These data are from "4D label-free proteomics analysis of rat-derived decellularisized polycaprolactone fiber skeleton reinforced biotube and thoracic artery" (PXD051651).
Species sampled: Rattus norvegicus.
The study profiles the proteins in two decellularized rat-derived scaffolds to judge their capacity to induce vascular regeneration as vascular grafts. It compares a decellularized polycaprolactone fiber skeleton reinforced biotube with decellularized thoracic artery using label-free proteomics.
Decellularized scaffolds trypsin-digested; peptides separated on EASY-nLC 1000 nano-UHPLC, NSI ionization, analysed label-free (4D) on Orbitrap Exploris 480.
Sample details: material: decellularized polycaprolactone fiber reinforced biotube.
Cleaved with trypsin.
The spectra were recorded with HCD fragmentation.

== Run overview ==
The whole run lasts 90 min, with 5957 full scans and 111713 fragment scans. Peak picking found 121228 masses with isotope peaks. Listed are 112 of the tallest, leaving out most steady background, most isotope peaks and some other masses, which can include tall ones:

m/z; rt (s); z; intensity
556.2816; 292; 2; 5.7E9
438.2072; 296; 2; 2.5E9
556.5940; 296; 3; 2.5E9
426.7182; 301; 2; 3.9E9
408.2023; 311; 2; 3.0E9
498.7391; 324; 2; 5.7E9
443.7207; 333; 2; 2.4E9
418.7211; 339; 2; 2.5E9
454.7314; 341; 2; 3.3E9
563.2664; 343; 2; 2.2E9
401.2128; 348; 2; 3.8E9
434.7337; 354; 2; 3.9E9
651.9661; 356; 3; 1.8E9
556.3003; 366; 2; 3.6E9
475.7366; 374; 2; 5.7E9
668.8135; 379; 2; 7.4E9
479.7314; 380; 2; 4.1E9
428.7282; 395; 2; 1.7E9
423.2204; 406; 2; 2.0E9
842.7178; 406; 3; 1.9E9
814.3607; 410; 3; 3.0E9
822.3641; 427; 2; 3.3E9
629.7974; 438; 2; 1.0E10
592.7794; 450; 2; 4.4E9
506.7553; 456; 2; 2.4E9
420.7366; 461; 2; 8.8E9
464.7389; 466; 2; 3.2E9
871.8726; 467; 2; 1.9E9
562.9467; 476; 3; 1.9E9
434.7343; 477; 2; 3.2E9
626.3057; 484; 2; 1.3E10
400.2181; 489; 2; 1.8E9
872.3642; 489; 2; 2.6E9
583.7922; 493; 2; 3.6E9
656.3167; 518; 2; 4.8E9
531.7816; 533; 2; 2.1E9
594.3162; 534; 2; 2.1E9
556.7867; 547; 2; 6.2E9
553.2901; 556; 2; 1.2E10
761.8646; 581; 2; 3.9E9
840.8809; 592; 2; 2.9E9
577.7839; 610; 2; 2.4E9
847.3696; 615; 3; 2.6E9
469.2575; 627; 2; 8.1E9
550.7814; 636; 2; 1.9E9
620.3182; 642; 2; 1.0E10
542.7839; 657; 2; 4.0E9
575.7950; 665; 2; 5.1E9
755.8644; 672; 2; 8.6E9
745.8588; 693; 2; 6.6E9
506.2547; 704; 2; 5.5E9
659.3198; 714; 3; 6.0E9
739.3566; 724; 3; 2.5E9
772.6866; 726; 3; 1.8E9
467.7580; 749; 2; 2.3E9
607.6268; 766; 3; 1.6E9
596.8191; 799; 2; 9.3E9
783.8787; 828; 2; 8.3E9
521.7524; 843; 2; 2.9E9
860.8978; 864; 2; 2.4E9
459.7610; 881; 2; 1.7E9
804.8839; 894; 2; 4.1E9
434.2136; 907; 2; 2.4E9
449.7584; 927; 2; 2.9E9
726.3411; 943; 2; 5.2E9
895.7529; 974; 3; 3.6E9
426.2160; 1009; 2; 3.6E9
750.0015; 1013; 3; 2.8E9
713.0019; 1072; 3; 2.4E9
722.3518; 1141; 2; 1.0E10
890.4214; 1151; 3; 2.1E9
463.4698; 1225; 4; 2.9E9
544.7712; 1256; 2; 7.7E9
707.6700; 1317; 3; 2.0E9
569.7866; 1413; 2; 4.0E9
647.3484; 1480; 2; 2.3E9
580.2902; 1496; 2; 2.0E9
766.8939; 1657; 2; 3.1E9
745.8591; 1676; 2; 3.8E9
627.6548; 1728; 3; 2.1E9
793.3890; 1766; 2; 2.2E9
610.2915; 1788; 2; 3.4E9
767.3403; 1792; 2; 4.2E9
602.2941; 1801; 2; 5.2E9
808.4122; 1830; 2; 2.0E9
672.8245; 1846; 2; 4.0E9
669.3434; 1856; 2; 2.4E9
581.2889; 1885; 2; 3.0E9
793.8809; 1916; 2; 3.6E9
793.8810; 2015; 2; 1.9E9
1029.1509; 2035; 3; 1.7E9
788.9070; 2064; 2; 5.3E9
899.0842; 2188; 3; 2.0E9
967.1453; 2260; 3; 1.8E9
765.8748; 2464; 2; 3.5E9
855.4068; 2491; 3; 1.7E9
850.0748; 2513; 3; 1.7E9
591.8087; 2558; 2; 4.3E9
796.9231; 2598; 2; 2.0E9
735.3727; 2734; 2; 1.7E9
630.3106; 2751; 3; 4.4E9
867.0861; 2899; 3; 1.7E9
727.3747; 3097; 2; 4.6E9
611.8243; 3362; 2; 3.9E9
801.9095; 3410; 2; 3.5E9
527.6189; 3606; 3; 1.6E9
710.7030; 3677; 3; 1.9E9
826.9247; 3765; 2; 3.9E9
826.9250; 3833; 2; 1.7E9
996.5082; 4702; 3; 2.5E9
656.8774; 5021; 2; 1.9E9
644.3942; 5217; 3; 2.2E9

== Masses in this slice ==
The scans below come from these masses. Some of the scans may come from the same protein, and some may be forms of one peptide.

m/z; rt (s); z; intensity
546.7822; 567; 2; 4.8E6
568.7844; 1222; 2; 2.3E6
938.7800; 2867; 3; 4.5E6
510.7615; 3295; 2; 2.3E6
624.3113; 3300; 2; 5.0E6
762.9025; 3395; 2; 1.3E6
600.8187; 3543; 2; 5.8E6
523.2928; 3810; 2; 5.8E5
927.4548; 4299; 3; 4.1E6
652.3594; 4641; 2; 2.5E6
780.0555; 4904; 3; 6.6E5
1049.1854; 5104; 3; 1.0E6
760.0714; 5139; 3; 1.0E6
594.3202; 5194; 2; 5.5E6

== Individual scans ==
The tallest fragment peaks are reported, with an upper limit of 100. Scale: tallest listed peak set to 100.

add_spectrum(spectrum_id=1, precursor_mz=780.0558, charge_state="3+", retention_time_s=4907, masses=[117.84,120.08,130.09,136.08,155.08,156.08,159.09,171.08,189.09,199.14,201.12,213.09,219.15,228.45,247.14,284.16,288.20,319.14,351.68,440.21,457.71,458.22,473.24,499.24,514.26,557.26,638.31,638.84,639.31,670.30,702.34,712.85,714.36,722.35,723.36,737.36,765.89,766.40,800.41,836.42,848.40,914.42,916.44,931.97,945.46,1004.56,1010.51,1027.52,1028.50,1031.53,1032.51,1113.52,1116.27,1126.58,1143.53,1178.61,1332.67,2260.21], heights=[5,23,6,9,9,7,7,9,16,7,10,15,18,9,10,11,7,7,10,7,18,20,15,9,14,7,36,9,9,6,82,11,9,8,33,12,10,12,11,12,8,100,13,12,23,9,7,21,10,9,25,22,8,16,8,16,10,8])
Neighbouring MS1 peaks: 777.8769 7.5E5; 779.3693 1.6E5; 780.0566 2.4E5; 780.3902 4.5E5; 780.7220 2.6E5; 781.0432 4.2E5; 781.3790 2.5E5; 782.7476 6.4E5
Top hit: TSLSSPPWQEVVLPDPAEETR
How sure: 0.90
Matched peaks: Imm-W at 159.09, b2-H2O+ at 171.08, b2+ at 189.09, int VV at 199.14, int SL at 201.12, int PD at 213.09, b3-H2O+ at 284.16, y6++ at 351.68, y8++ at 457.71, b5-H2O+ at 458.22, y9++ at 514.26, y6+ at 702.34, int PPWQEV at 737.36, y8+ at 914.42, y16++ at 931.97, y9+ at 1027.52, b10+ at 1113.52, y10+ at 1126.58

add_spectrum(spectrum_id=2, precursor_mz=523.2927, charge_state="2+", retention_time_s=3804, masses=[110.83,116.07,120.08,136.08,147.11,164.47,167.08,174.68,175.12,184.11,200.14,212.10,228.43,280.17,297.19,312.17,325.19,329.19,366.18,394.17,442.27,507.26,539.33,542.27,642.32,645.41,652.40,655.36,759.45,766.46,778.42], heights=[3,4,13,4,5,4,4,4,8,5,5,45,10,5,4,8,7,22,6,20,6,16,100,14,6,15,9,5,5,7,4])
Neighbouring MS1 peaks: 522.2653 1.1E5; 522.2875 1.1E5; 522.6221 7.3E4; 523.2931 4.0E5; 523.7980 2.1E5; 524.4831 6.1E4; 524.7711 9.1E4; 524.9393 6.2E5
Top hit: (pyro)-QAPNLPLPGR
How sure: 0.99
Matched peaks: y1+ at 175.12, int PN-CO at 184.11, int PN at 212.10, y3-NH3+ at 312.17, int PNL at 325.19, y3+ at 329.19, a4+ at 366.18, b4+ at 394.17, y4+ at 442.27, b5+ at 507.26, y5+ at 539.33, y6+ at 652.40, y7+ at 766.46

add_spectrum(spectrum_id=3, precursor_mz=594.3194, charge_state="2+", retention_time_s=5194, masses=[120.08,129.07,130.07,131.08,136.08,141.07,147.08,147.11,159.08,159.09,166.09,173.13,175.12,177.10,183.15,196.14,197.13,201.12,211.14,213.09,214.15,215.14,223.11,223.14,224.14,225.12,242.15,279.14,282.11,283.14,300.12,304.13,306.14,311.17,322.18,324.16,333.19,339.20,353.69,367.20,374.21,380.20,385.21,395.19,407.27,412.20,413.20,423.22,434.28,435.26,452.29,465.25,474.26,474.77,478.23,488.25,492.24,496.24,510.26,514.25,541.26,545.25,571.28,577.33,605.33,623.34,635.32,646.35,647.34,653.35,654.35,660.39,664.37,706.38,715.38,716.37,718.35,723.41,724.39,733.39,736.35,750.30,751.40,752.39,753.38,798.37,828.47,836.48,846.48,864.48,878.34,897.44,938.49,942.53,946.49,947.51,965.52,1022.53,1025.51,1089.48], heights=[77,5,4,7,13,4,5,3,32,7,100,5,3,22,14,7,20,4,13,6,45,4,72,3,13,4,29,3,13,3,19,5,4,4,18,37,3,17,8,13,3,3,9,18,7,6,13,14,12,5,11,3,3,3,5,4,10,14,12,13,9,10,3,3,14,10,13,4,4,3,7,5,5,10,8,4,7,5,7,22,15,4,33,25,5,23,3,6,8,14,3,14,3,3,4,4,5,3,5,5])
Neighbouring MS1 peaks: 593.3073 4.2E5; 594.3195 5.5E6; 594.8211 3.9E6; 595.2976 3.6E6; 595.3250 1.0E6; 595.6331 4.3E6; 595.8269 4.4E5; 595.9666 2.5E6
Top hit: QLPLPDSITGF
How sure: 0.99
Matched peaks: Imm-F at 120.08, int TG-CO at 131.08, int TG-H2O at 141.07, int TG at 159.08, y1+ at 166.09, int SI-CO at 173.13, int LP-CO at 183.15, int IT-H2O at 197.13, int SI at 201.12, int LP at 211.14, int PD at 213.09, a2+ at 214.15, int IT at 215.14, y2+ at 223.11, b2-H2O+ at 224.14, b2-NH3+ at 225.12, b2+ at 242.15, int PDS-H2O at 282.11, int PDS at 300.12, y3-H2O+ at 306.14, b3-NH3+ at 322.18, y3+ at 324.16, b3+ at 339.20, int LPDS at 413.20, int PLPD at 423.22, b4-H2O+ at 434.28, b4-NH3+ at 435.26, b4+ at 452.29, int PLPDS at 510.26, int PDSIT at 514.25, int PDSITG at 571.28, b6-NH3+ at 647.34, b6+ at 664.37, a7+ at 723.41, b7-H2O+ at 733.39, y7+ at 736.35, b7+ at 751.40, b8+ at 864.48, y9+ at 946.49, b9-H2O+ at 947.51, b9+ at 965.52

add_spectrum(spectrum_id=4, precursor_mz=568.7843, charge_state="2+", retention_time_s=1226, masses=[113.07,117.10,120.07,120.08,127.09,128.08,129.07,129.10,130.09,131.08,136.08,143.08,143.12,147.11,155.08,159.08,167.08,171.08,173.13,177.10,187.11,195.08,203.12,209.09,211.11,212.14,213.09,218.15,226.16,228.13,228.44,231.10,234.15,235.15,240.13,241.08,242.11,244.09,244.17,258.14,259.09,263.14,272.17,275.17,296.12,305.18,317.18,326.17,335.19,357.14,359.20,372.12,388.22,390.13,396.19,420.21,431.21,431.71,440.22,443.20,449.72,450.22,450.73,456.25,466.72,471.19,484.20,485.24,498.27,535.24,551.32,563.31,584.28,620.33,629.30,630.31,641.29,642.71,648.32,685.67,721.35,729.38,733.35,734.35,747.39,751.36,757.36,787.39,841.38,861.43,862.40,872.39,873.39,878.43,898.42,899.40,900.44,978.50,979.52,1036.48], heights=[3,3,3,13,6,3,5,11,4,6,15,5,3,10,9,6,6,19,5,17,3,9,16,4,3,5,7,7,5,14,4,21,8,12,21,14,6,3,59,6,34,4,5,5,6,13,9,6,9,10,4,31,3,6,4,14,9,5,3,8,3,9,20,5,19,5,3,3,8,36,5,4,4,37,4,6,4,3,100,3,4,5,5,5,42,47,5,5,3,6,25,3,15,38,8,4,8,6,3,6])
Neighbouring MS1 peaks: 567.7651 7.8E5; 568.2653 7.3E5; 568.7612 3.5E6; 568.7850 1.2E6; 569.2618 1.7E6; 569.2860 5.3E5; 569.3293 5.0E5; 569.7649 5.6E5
Top hit: GTVQMGLDTSK
How sure: 0.99
Matched peaks: y1-H2O+ at 129.10, y1-NH3+ at 130.09, a2+ at 131.08, y1+ at 147.11, b2+ at 159.08, y2+ at 234.15, b3-H2O+ at 240.13, b3+ at 258.14, y3-H2O+ at 317.18, y3+ at 335.19, y8-H2O++ at 431.21, y8-NH3++ at 431.71, y8++ at 440.22, y4+ at 450.22, y5+ at 563.31, y6+ at 620.33, y7-H2O+ at 733.35, y7-NH3+ at 734.35, y7+ at 751.36, y8-H2O+ at 861.43, y8-NH3+ at 862.40, y9+ at 978.50
Further peaks fit a co-eluting peptide: EEMVLDDSAK (2+, m/z 568.76): y2+ at 218.15, b2+ at 259.09, y3+ at 305.18, b3+ at 390.13, y4+ at 420.21, y5+ at 535.24, y6+ at 648.32, y7+ at 747.39, y8+ at 878.43

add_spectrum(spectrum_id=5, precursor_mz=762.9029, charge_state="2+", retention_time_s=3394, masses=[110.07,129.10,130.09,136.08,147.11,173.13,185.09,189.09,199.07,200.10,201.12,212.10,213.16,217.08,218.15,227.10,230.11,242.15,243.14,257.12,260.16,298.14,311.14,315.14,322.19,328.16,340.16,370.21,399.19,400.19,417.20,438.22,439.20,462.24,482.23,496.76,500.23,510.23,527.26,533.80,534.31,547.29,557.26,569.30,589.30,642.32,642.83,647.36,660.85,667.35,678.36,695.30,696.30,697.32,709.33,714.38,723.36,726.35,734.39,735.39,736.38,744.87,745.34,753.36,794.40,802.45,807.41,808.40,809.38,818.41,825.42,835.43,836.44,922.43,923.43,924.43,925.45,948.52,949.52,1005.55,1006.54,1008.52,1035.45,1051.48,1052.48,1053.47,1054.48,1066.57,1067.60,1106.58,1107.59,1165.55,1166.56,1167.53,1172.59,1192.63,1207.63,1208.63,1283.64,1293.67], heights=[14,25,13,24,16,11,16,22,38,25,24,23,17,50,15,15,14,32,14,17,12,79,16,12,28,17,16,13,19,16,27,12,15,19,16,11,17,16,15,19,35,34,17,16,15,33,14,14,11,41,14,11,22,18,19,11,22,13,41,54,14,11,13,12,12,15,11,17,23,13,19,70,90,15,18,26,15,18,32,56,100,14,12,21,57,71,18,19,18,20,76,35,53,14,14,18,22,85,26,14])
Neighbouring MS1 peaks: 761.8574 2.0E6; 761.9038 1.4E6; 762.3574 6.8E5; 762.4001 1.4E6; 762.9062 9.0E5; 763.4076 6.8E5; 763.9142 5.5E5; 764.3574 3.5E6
Top hit: DTVTTGLTGTMNLAK selected as M+2
How sure: 0.90
Matched peaks: y1-H2O+ at 129.10, y1-NH3+ at 130.09, y1+ at 147.11, a2+ at 189.09, b2-H2O+ at 199.07, y2-NH3+ at 201.12, b2+ at 217.08, y2+ at 218.15, b3-H2O+ at 298.14, b4-H2O+ at 399.19, b4+ at 417.20, b5-H2O+ at 500.23, b6-H2O+ at 557.26, y7+ at 734.39, y7+ isotope at 735.39, y8-NH3+ at 818.41, y8+ at 835.43, y8+ isotope at 836.44, y9+ at 948.52, y9+ isotope at 949.52, y10+ at 1005.55, y10+ isotope at 1006.54, y11+ at 1106.58, y11+ isotope at 1107.59, y12+ at 1207.63, y12+ isotope at 1208.63

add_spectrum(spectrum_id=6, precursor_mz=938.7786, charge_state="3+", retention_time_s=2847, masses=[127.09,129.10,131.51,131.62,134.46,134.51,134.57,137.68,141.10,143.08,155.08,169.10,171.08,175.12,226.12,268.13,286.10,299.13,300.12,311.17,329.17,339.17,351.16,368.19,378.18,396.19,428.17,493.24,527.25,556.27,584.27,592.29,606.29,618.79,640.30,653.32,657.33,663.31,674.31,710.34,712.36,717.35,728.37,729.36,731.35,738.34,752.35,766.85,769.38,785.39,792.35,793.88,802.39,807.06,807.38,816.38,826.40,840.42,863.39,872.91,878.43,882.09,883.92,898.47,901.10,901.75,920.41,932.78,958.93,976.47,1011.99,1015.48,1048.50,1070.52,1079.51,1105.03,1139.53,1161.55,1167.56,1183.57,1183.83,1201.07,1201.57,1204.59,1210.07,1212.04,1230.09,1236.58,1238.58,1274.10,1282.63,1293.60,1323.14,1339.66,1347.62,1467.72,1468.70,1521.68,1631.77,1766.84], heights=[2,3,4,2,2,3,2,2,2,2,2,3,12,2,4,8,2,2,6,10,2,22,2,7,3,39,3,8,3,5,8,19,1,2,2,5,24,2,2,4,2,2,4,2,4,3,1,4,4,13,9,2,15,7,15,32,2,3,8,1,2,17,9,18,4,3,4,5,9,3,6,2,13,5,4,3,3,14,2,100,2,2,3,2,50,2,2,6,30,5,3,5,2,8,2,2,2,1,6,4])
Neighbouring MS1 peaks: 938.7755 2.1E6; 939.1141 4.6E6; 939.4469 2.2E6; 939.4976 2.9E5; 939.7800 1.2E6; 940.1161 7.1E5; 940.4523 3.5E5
Top hit: unknown

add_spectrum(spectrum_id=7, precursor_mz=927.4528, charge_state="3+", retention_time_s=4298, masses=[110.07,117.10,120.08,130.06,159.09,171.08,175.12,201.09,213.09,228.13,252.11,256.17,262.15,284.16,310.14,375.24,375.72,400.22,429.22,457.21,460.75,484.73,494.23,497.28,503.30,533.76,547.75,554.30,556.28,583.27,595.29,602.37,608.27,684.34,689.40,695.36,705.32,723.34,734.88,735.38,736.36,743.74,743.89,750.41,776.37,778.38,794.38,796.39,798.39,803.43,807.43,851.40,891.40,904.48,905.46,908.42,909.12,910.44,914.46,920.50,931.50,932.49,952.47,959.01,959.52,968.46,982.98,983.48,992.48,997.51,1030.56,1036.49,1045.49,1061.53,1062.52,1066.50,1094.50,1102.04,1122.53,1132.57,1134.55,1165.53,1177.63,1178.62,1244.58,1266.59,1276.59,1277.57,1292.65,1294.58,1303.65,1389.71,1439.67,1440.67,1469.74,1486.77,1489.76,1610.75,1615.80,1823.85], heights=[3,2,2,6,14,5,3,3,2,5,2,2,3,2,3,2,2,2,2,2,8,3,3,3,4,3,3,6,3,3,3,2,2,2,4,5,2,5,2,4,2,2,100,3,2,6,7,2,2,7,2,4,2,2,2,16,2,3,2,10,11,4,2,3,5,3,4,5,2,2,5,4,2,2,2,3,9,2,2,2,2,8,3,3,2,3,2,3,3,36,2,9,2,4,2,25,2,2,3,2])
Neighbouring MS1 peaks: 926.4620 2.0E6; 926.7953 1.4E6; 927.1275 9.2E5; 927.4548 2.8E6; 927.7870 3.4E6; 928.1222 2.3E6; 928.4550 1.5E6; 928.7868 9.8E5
Top hit: HNLETQAGGWAEPPDFVQNSVQLSR
How sure: 0.99
Matched peaks: Imm-H at 110.07, Imm-F at 120.08, Imm-W at 159.09, y1+ at 175.12, int AE at 201.09, int PD at 213.09, int NL at 228.13, b2+ at 252.11, y2+ at 262.15, int PPD at 310.14, y3+ at 375.24, b4+ at 494.23, y4+ at 503.30, b10++ at 547.75, b11++ at 583.27, b5+ at 595.29, y5+ at 602.37, int PPDFVQ at 684.34, y6+ at 689.40, y12++ at 695.36, b6-H2O+ at 705.32, b6+ at 723.34, y13-H2O++ at 734.88, y13-NH3++ at 735.38, y13++ at 743.89, b7-H2O+ at 776.37, b7+ at 794.38, y7+ at 803.43, b8+ at 851.40, b9-NH3+ at 891.40, b9+ at 908.42, y8-NH3+ at 914.46, y8+ at 931.50, y9+ at 1030.56, a10+ at 1066.50, b10+ at 1094.50, b11+ at 1165.53, y10+ at 1177.63, a12+ at 1266.59, b12-NH3+ at 1277.57, y11+ at 1292.65, b12+ at 1294.58, y12+ at 1389.71, y13-NH3+ at 1469.74, y13+ at 1486.77, y14+ at 1615.80

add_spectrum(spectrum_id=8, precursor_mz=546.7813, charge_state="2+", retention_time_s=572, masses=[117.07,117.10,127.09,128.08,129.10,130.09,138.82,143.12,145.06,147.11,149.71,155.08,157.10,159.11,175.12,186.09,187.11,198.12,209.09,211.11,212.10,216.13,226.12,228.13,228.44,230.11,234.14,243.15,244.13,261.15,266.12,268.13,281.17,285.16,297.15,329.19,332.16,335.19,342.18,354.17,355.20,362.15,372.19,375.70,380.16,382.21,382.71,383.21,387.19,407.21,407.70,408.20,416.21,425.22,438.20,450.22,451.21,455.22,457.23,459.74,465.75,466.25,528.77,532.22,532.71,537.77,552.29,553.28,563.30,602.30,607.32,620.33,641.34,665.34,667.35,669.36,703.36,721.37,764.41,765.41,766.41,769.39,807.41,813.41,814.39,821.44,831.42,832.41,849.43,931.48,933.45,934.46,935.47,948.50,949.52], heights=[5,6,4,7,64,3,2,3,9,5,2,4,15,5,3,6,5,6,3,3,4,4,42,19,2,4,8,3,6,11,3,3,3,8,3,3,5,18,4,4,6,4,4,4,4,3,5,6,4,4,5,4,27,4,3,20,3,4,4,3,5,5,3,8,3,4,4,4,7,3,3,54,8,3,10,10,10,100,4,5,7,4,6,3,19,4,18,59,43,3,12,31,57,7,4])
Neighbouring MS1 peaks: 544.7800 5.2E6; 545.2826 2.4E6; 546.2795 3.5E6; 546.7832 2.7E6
Top hit: GSVQTGLDTSK
How sure: 0.99
Matched peaks: a2+ at 117.07, y1-H2O+ at 129.10, y1-NH3+ at 130.09, b2+ at 145.06, y1+ at 147.11, int SV-CO at 159.11, int SV at 187.11, int QT-H2O at 212.10, a3+ at 216.13, b3-H2O+ at 226.12, int VQ at 228.13, int QT at 230.11, y2+ at 234.14, b3+ at 244.13, y3+ at 335.19, b4-H2O+ at 354.17, b4+ at 372.19, int TGLD at 387.19, y8-H2O++ at 416.21, y8++ at 425.22, y4+ at 450.22, b5-H2O+ at 455.22, y9-H2O++ at 465.75, parent-H2O++ at 537.77, y5+ at 563.30, y6+ at 620.33, y7-H2O+ at 703.36, y7+ at 721.37, y8-H2O+ at 831.42, y8-NH3+ at 832.41, y8+ at 849.43, y9-NH3+ at 931.48, y9+ at 948.50

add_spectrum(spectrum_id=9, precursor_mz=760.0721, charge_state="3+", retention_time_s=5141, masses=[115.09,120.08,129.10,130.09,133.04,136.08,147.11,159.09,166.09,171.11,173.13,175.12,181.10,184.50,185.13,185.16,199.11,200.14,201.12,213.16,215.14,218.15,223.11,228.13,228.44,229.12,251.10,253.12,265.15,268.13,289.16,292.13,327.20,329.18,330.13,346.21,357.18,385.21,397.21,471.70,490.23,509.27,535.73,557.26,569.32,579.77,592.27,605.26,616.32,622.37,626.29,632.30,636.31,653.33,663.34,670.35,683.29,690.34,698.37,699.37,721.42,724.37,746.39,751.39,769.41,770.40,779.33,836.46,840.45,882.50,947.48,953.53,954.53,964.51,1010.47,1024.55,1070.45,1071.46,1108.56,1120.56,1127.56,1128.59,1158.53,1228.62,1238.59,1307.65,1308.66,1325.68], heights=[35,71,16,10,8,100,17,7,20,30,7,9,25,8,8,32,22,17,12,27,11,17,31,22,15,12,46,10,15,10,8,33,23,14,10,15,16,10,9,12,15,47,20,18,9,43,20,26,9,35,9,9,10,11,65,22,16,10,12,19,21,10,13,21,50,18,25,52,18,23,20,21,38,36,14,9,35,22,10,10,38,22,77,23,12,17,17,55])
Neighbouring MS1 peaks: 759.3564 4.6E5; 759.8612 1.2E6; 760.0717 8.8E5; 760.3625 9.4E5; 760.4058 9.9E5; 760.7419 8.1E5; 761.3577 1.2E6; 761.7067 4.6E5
Top hit: LVNLEEALAPTYQDVLYQAK
How sure: 0.99
Matched peaks: y1-H2O+ at 129.10, y1-NH3+ at 130.09, Imm-Y at 136.08, y1+ at 147.11, int PT-CO at 171.11, int PT-H2O at 181.10, int AL at 185.13, a2+ at 185.16, int PT at 199.11, y2-H2O+ at 200.14, y2-NH3+ at 201.12, b2+ at 213.16, y2+ at 218.15, int NL at 228.13, int YQ at 292.13, b3+ at 327.20, y3-NH3+ at 329.18, int EEA at 330.13, y3+ at 346.21, int EALA at 385.21, int PTYQ at 490.23, y4+ at 509.27, b5+ at 569.32, int PTYQD at 605.26, y5+ at 622.37, y11++ at 663.34, y12-NH3++ at 690.34, b6+ at 698.37, y6+ at 721.42, y13-H2O++ at 746.39, b7-H2O+ at 751.39, b7+ at 769.41, y7+ at 836.46, b8+ at 882.50, y8-NH3+ at 947.48, b9+ at 953.53, y8+ at 964.51, y9+ at 1127.56, y10+ at 1228.62, y11-H2O+ at 1307.65, y11-NH3+ at 1308.66, y11+ at 1325.68

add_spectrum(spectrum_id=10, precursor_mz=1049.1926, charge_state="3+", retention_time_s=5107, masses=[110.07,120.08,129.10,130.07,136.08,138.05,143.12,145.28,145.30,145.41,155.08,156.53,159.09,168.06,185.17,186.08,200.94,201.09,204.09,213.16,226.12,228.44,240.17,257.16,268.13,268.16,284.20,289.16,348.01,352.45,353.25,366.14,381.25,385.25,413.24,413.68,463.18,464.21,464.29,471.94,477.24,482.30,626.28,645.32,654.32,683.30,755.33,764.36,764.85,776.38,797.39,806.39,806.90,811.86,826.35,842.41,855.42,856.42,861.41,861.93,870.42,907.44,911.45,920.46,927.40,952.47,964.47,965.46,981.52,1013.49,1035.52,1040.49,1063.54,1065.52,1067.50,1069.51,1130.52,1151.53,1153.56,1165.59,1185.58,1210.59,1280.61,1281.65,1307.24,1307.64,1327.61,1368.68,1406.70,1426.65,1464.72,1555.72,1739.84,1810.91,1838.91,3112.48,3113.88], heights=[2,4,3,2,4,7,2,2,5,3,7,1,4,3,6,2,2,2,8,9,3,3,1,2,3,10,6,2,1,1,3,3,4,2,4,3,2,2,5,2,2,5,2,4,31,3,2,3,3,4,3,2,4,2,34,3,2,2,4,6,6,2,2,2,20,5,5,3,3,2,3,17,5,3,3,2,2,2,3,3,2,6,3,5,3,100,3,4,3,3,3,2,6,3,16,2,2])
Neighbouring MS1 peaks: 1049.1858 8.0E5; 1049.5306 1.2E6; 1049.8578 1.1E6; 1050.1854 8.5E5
Top hit: VLAEFDTPGHTLSWGAGVPGLLTPC(cam)YSGSR
How sure: 0.90
Matched peaks: Imm-H at 110.07, Imm-F at 120.08, Imm-Y at 136.08, int PG at 155.08, Imm-W at 159.09, a2+ at 185.17, int AE at 201.09, b2+ at 213.16, int PGL at 268.16, b3+ at 284.20, int PGLL at 381.25, b4+ at 413.24, y7++ at 413.68, int AEFD at 463.18, y8++ at 464.21, int PGLLT at 482.30, y12-H2O++ at 645.32, y12++ at 654.32, b7+ at 776.38, b15-H2O++ at 797.39, b15++ at 806.39, b15++ isotope at 806.90, y7+ at 826.35, b8-H2O+ at 855.42, b8-H2O+ isotope at 856.42, b17-H2O++ at 861.41, b17++ at 870.42, y8+ at 927.40, y9+ at 1040.49, b10+ at 1067.50, y10+ at 1153.56, y23++ at 1185.58, y11+ at 1210.59, b12+ at 1281.65, y12+ at 1307.64, b13+ at 1368.68, y13+ at 1406.70, b17+ at 1739.84, a18+ at 1810.91, b18+ at 1838.91

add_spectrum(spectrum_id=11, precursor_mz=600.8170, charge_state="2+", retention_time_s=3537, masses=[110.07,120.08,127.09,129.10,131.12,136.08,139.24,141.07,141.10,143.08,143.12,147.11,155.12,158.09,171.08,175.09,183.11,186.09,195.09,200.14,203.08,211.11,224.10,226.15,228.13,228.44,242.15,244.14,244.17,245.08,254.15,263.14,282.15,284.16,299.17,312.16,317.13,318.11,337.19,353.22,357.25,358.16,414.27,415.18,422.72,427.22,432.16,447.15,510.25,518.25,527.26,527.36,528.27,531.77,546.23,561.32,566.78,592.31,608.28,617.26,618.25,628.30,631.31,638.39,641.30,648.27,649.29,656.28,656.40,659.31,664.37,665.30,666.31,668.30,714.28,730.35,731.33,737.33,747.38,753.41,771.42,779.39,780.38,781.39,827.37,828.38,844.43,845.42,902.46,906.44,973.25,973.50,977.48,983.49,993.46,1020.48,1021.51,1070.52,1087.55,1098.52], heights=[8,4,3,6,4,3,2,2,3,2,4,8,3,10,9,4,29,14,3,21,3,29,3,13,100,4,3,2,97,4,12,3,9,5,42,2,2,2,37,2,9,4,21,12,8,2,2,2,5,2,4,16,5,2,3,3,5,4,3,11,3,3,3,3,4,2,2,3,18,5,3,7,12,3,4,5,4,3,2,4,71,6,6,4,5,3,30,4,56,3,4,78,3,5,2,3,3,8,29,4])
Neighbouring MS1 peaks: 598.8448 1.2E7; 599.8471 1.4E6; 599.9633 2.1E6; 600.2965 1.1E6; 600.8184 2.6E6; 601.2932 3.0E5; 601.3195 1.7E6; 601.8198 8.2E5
Top hit: LNAMDEIGLPK
How sure: 0.99
Matched peaks: y1-H2O+ at 129.10, y1+ at 147.11, int NA-CO at 158.09, int AM-CO at 175.09, int NA at 186.09, a2+ at 200.14, int AM at 203.08, b2-NH3+ at 211.11, y2-H2O+ at 226.15, b2+ at 228.13, y2+ at 244.17, int DE at 245.08, b3-NH3+ at 282.15, b3+ at 299.17, int NAM at 317.13, int AMD at 318.11, y3+ at 357.25, int DEI at 358.16, y4+ at 414.27, int DEIG at 415.18, int NAMD at 432.16, int AMDE at 447.15, y5+ at 527.36, parent-NH3++ at 592.31, y6-H2O+ at 638.39, b6-H2O+ at 656.28, y6+ at 656.40, y7+ at 771.42, b8-NH3+ at 827.37, y8+ at 902.46, y9+ at 973.50, y10-NH3+ at 1070.52, y10+ at 1087.55

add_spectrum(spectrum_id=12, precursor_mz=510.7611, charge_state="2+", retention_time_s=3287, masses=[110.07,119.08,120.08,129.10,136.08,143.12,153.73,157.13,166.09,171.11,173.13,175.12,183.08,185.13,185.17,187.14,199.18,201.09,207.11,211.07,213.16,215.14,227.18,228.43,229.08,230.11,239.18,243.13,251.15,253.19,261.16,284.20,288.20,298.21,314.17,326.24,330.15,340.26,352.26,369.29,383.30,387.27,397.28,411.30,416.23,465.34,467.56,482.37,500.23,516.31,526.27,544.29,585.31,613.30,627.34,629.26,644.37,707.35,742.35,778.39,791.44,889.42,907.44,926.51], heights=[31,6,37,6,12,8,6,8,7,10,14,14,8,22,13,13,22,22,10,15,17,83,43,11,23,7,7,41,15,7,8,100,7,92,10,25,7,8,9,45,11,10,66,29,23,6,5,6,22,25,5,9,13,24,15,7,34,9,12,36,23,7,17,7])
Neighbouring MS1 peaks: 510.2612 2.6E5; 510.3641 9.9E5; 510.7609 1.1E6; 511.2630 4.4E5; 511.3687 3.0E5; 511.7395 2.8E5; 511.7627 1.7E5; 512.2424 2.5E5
Top hit: LEAYQHLF
How sure: 0.99
Matched peaks: Imm-H at 110.07, Imm-F at 120.08, Imm-Y at 136.08, y1+ at 166.09, a2+ at 215.14, b2+ at 243.13, y2-H2O+ at 261.16, b3+ at 314.17, y3+ at 416.23, int AYQH at 500.23, y4+ at 544.29, y5+ at 707.35, b6+ at 742.35, y6+ at 778.39, y7-H2O+ at 889.42, y7+ at 907.44

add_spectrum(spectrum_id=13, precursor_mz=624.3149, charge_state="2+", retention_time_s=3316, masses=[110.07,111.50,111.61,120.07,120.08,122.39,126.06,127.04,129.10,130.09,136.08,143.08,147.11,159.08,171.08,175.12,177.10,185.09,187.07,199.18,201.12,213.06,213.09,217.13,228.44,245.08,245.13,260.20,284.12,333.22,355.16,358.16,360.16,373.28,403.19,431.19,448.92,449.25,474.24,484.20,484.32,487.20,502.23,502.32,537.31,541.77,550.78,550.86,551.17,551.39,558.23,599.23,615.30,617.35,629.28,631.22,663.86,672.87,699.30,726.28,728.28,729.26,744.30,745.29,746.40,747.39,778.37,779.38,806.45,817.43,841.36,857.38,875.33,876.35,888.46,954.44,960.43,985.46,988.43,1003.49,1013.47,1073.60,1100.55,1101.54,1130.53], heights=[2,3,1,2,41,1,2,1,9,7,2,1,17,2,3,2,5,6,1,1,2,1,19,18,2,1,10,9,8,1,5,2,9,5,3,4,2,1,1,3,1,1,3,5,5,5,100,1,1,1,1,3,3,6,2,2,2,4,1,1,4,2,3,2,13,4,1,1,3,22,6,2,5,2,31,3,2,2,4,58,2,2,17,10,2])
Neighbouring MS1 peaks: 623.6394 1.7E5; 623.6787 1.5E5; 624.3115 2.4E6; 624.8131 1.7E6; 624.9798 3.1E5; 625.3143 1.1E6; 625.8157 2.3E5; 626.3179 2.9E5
Top hit: FPDAAEDELLK
How sure: 0.90
Matched peaks: Imm-F at 120.08, y1-H2O+ at 129.10, y1-NH3+ at 130.09, int AA at 143.08, y1+ at 147.11, int DA-CO at 159.08, int PD-CO at 185.09, int DA at 187.07, int PD at 213.09, a2+ at 217.13, int ED at 245.08, b2+ at 245.13, y2+ at 260.20, int PDA at 284.12, int PDAA at 355.16, int DEL at 358.16, b3+ at 360.16, y3+ at 373.28, a4+ at 403.19, b4+ at 431.19, a5+ at 474.24, b5+ at 502.23, y4+ at 502.32, y10-H2O++ at 541.77, y10++ at 550.78, int PDAAED at 599.23, y5+ at 617.35, y6+ at 746.40, y7+ at 817.43, b8+ at 875.33, y8+ at 888.46, a9+ at 960.43, b9+ at 988.43, y9+ at 1003.49, y10+ at 1100.55

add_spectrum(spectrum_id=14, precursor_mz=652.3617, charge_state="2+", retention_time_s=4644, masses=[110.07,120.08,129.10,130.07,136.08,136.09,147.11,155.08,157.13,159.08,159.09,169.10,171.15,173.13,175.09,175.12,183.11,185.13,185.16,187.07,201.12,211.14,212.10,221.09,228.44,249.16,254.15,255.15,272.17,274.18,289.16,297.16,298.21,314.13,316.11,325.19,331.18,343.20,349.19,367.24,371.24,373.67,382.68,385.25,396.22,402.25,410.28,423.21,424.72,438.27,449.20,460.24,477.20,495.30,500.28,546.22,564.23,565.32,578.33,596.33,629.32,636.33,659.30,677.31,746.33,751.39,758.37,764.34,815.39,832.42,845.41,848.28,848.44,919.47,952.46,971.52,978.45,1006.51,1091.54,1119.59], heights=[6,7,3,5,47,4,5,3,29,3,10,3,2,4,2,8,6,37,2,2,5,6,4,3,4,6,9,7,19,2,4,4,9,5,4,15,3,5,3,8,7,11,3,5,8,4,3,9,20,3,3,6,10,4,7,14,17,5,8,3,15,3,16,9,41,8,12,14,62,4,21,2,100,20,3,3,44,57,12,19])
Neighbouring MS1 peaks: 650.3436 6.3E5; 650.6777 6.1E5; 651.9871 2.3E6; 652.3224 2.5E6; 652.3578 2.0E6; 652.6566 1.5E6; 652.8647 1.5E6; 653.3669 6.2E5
Top hit: ALLSAPWYLNR
How sure: 0.99
Matched peaks: Imm-Y at 136.08, a2+ at 157.13, int SA at 159.08, Imm-W at 159.09, int AP at 169.10, int LS-CO at 173.13, y1+ at 175.12, int LS-H2O at 183.11, b2+ at 185.13, int LS at 201.12, y2+ at 289.16, b3+ at 298.21, b4-H2O+ at 367.24, b4+ at 385.25, y3+ at 402.25, y6++ at 424.72, b5-H2O+ at 438.27, y7++ at 460.24, y4+ at 565.32, y5+ at 751.39, y6+ at 848.44, y7+ at 919.47, y8+ at 1006.51, y9+ at 1119.59

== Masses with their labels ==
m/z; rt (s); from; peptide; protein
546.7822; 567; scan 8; GSVQTGLDTSK; Plin4
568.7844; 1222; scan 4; GTVQMGLDTSK; Plin4
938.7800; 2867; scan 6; not assigned; -
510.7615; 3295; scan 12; LEAYQHLF; Iqgap1
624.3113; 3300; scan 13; FPDAAEDELLK; Iqgap1
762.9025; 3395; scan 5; DTVTTGLTGTMNLAK selected as M+2; Plin4
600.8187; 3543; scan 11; LNAMDEIGLPK; Iqgap1
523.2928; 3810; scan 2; (pyro)-QAPNLPLPGR; Loxl1
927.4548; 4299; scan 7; HNLETQAGGWAEPPDFVQNSVQLSR; Iqgap1
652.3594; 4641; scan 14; ALLSAPWYLNR; Hexa
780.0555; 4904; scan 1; TSLSSPPWQEVVLPDPAEETR; Mrpl21
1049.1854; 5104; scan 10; VLAEFDTPGHTLSWGAGVPGLLTPC(cam)YSGSR; Hexa
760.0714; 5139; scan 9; LVNLEEALAPTYQDVLYQAK; Iqgap1
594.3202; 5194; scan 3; QLPLPDSITGF; Cisd2

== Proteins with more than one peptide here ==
- Scans 4, 5 and 8: 3 peptides of Perilipin 4 (Plin4, M0R7S5). These scans cover residues 197-211, 278-288 and 707-717 of its 1490 residues.
- Scans 7, 9, 11, 12 and 13: 5 peptides of IQ motif containing GTPase activating protein 1 (Iqgap1, A0A8I6AJK7). These scans cover residues 239-249, 366-385, 817-841, 1088-1095 and 1294-1304 of its 1776 residues.
- Scans 10 and 14: 2 peptides of Beta-hexosaminidase subunit alpha (Hexa, Q641X3). These scans cover residues 253-282 and 413-423 of its 528 residues.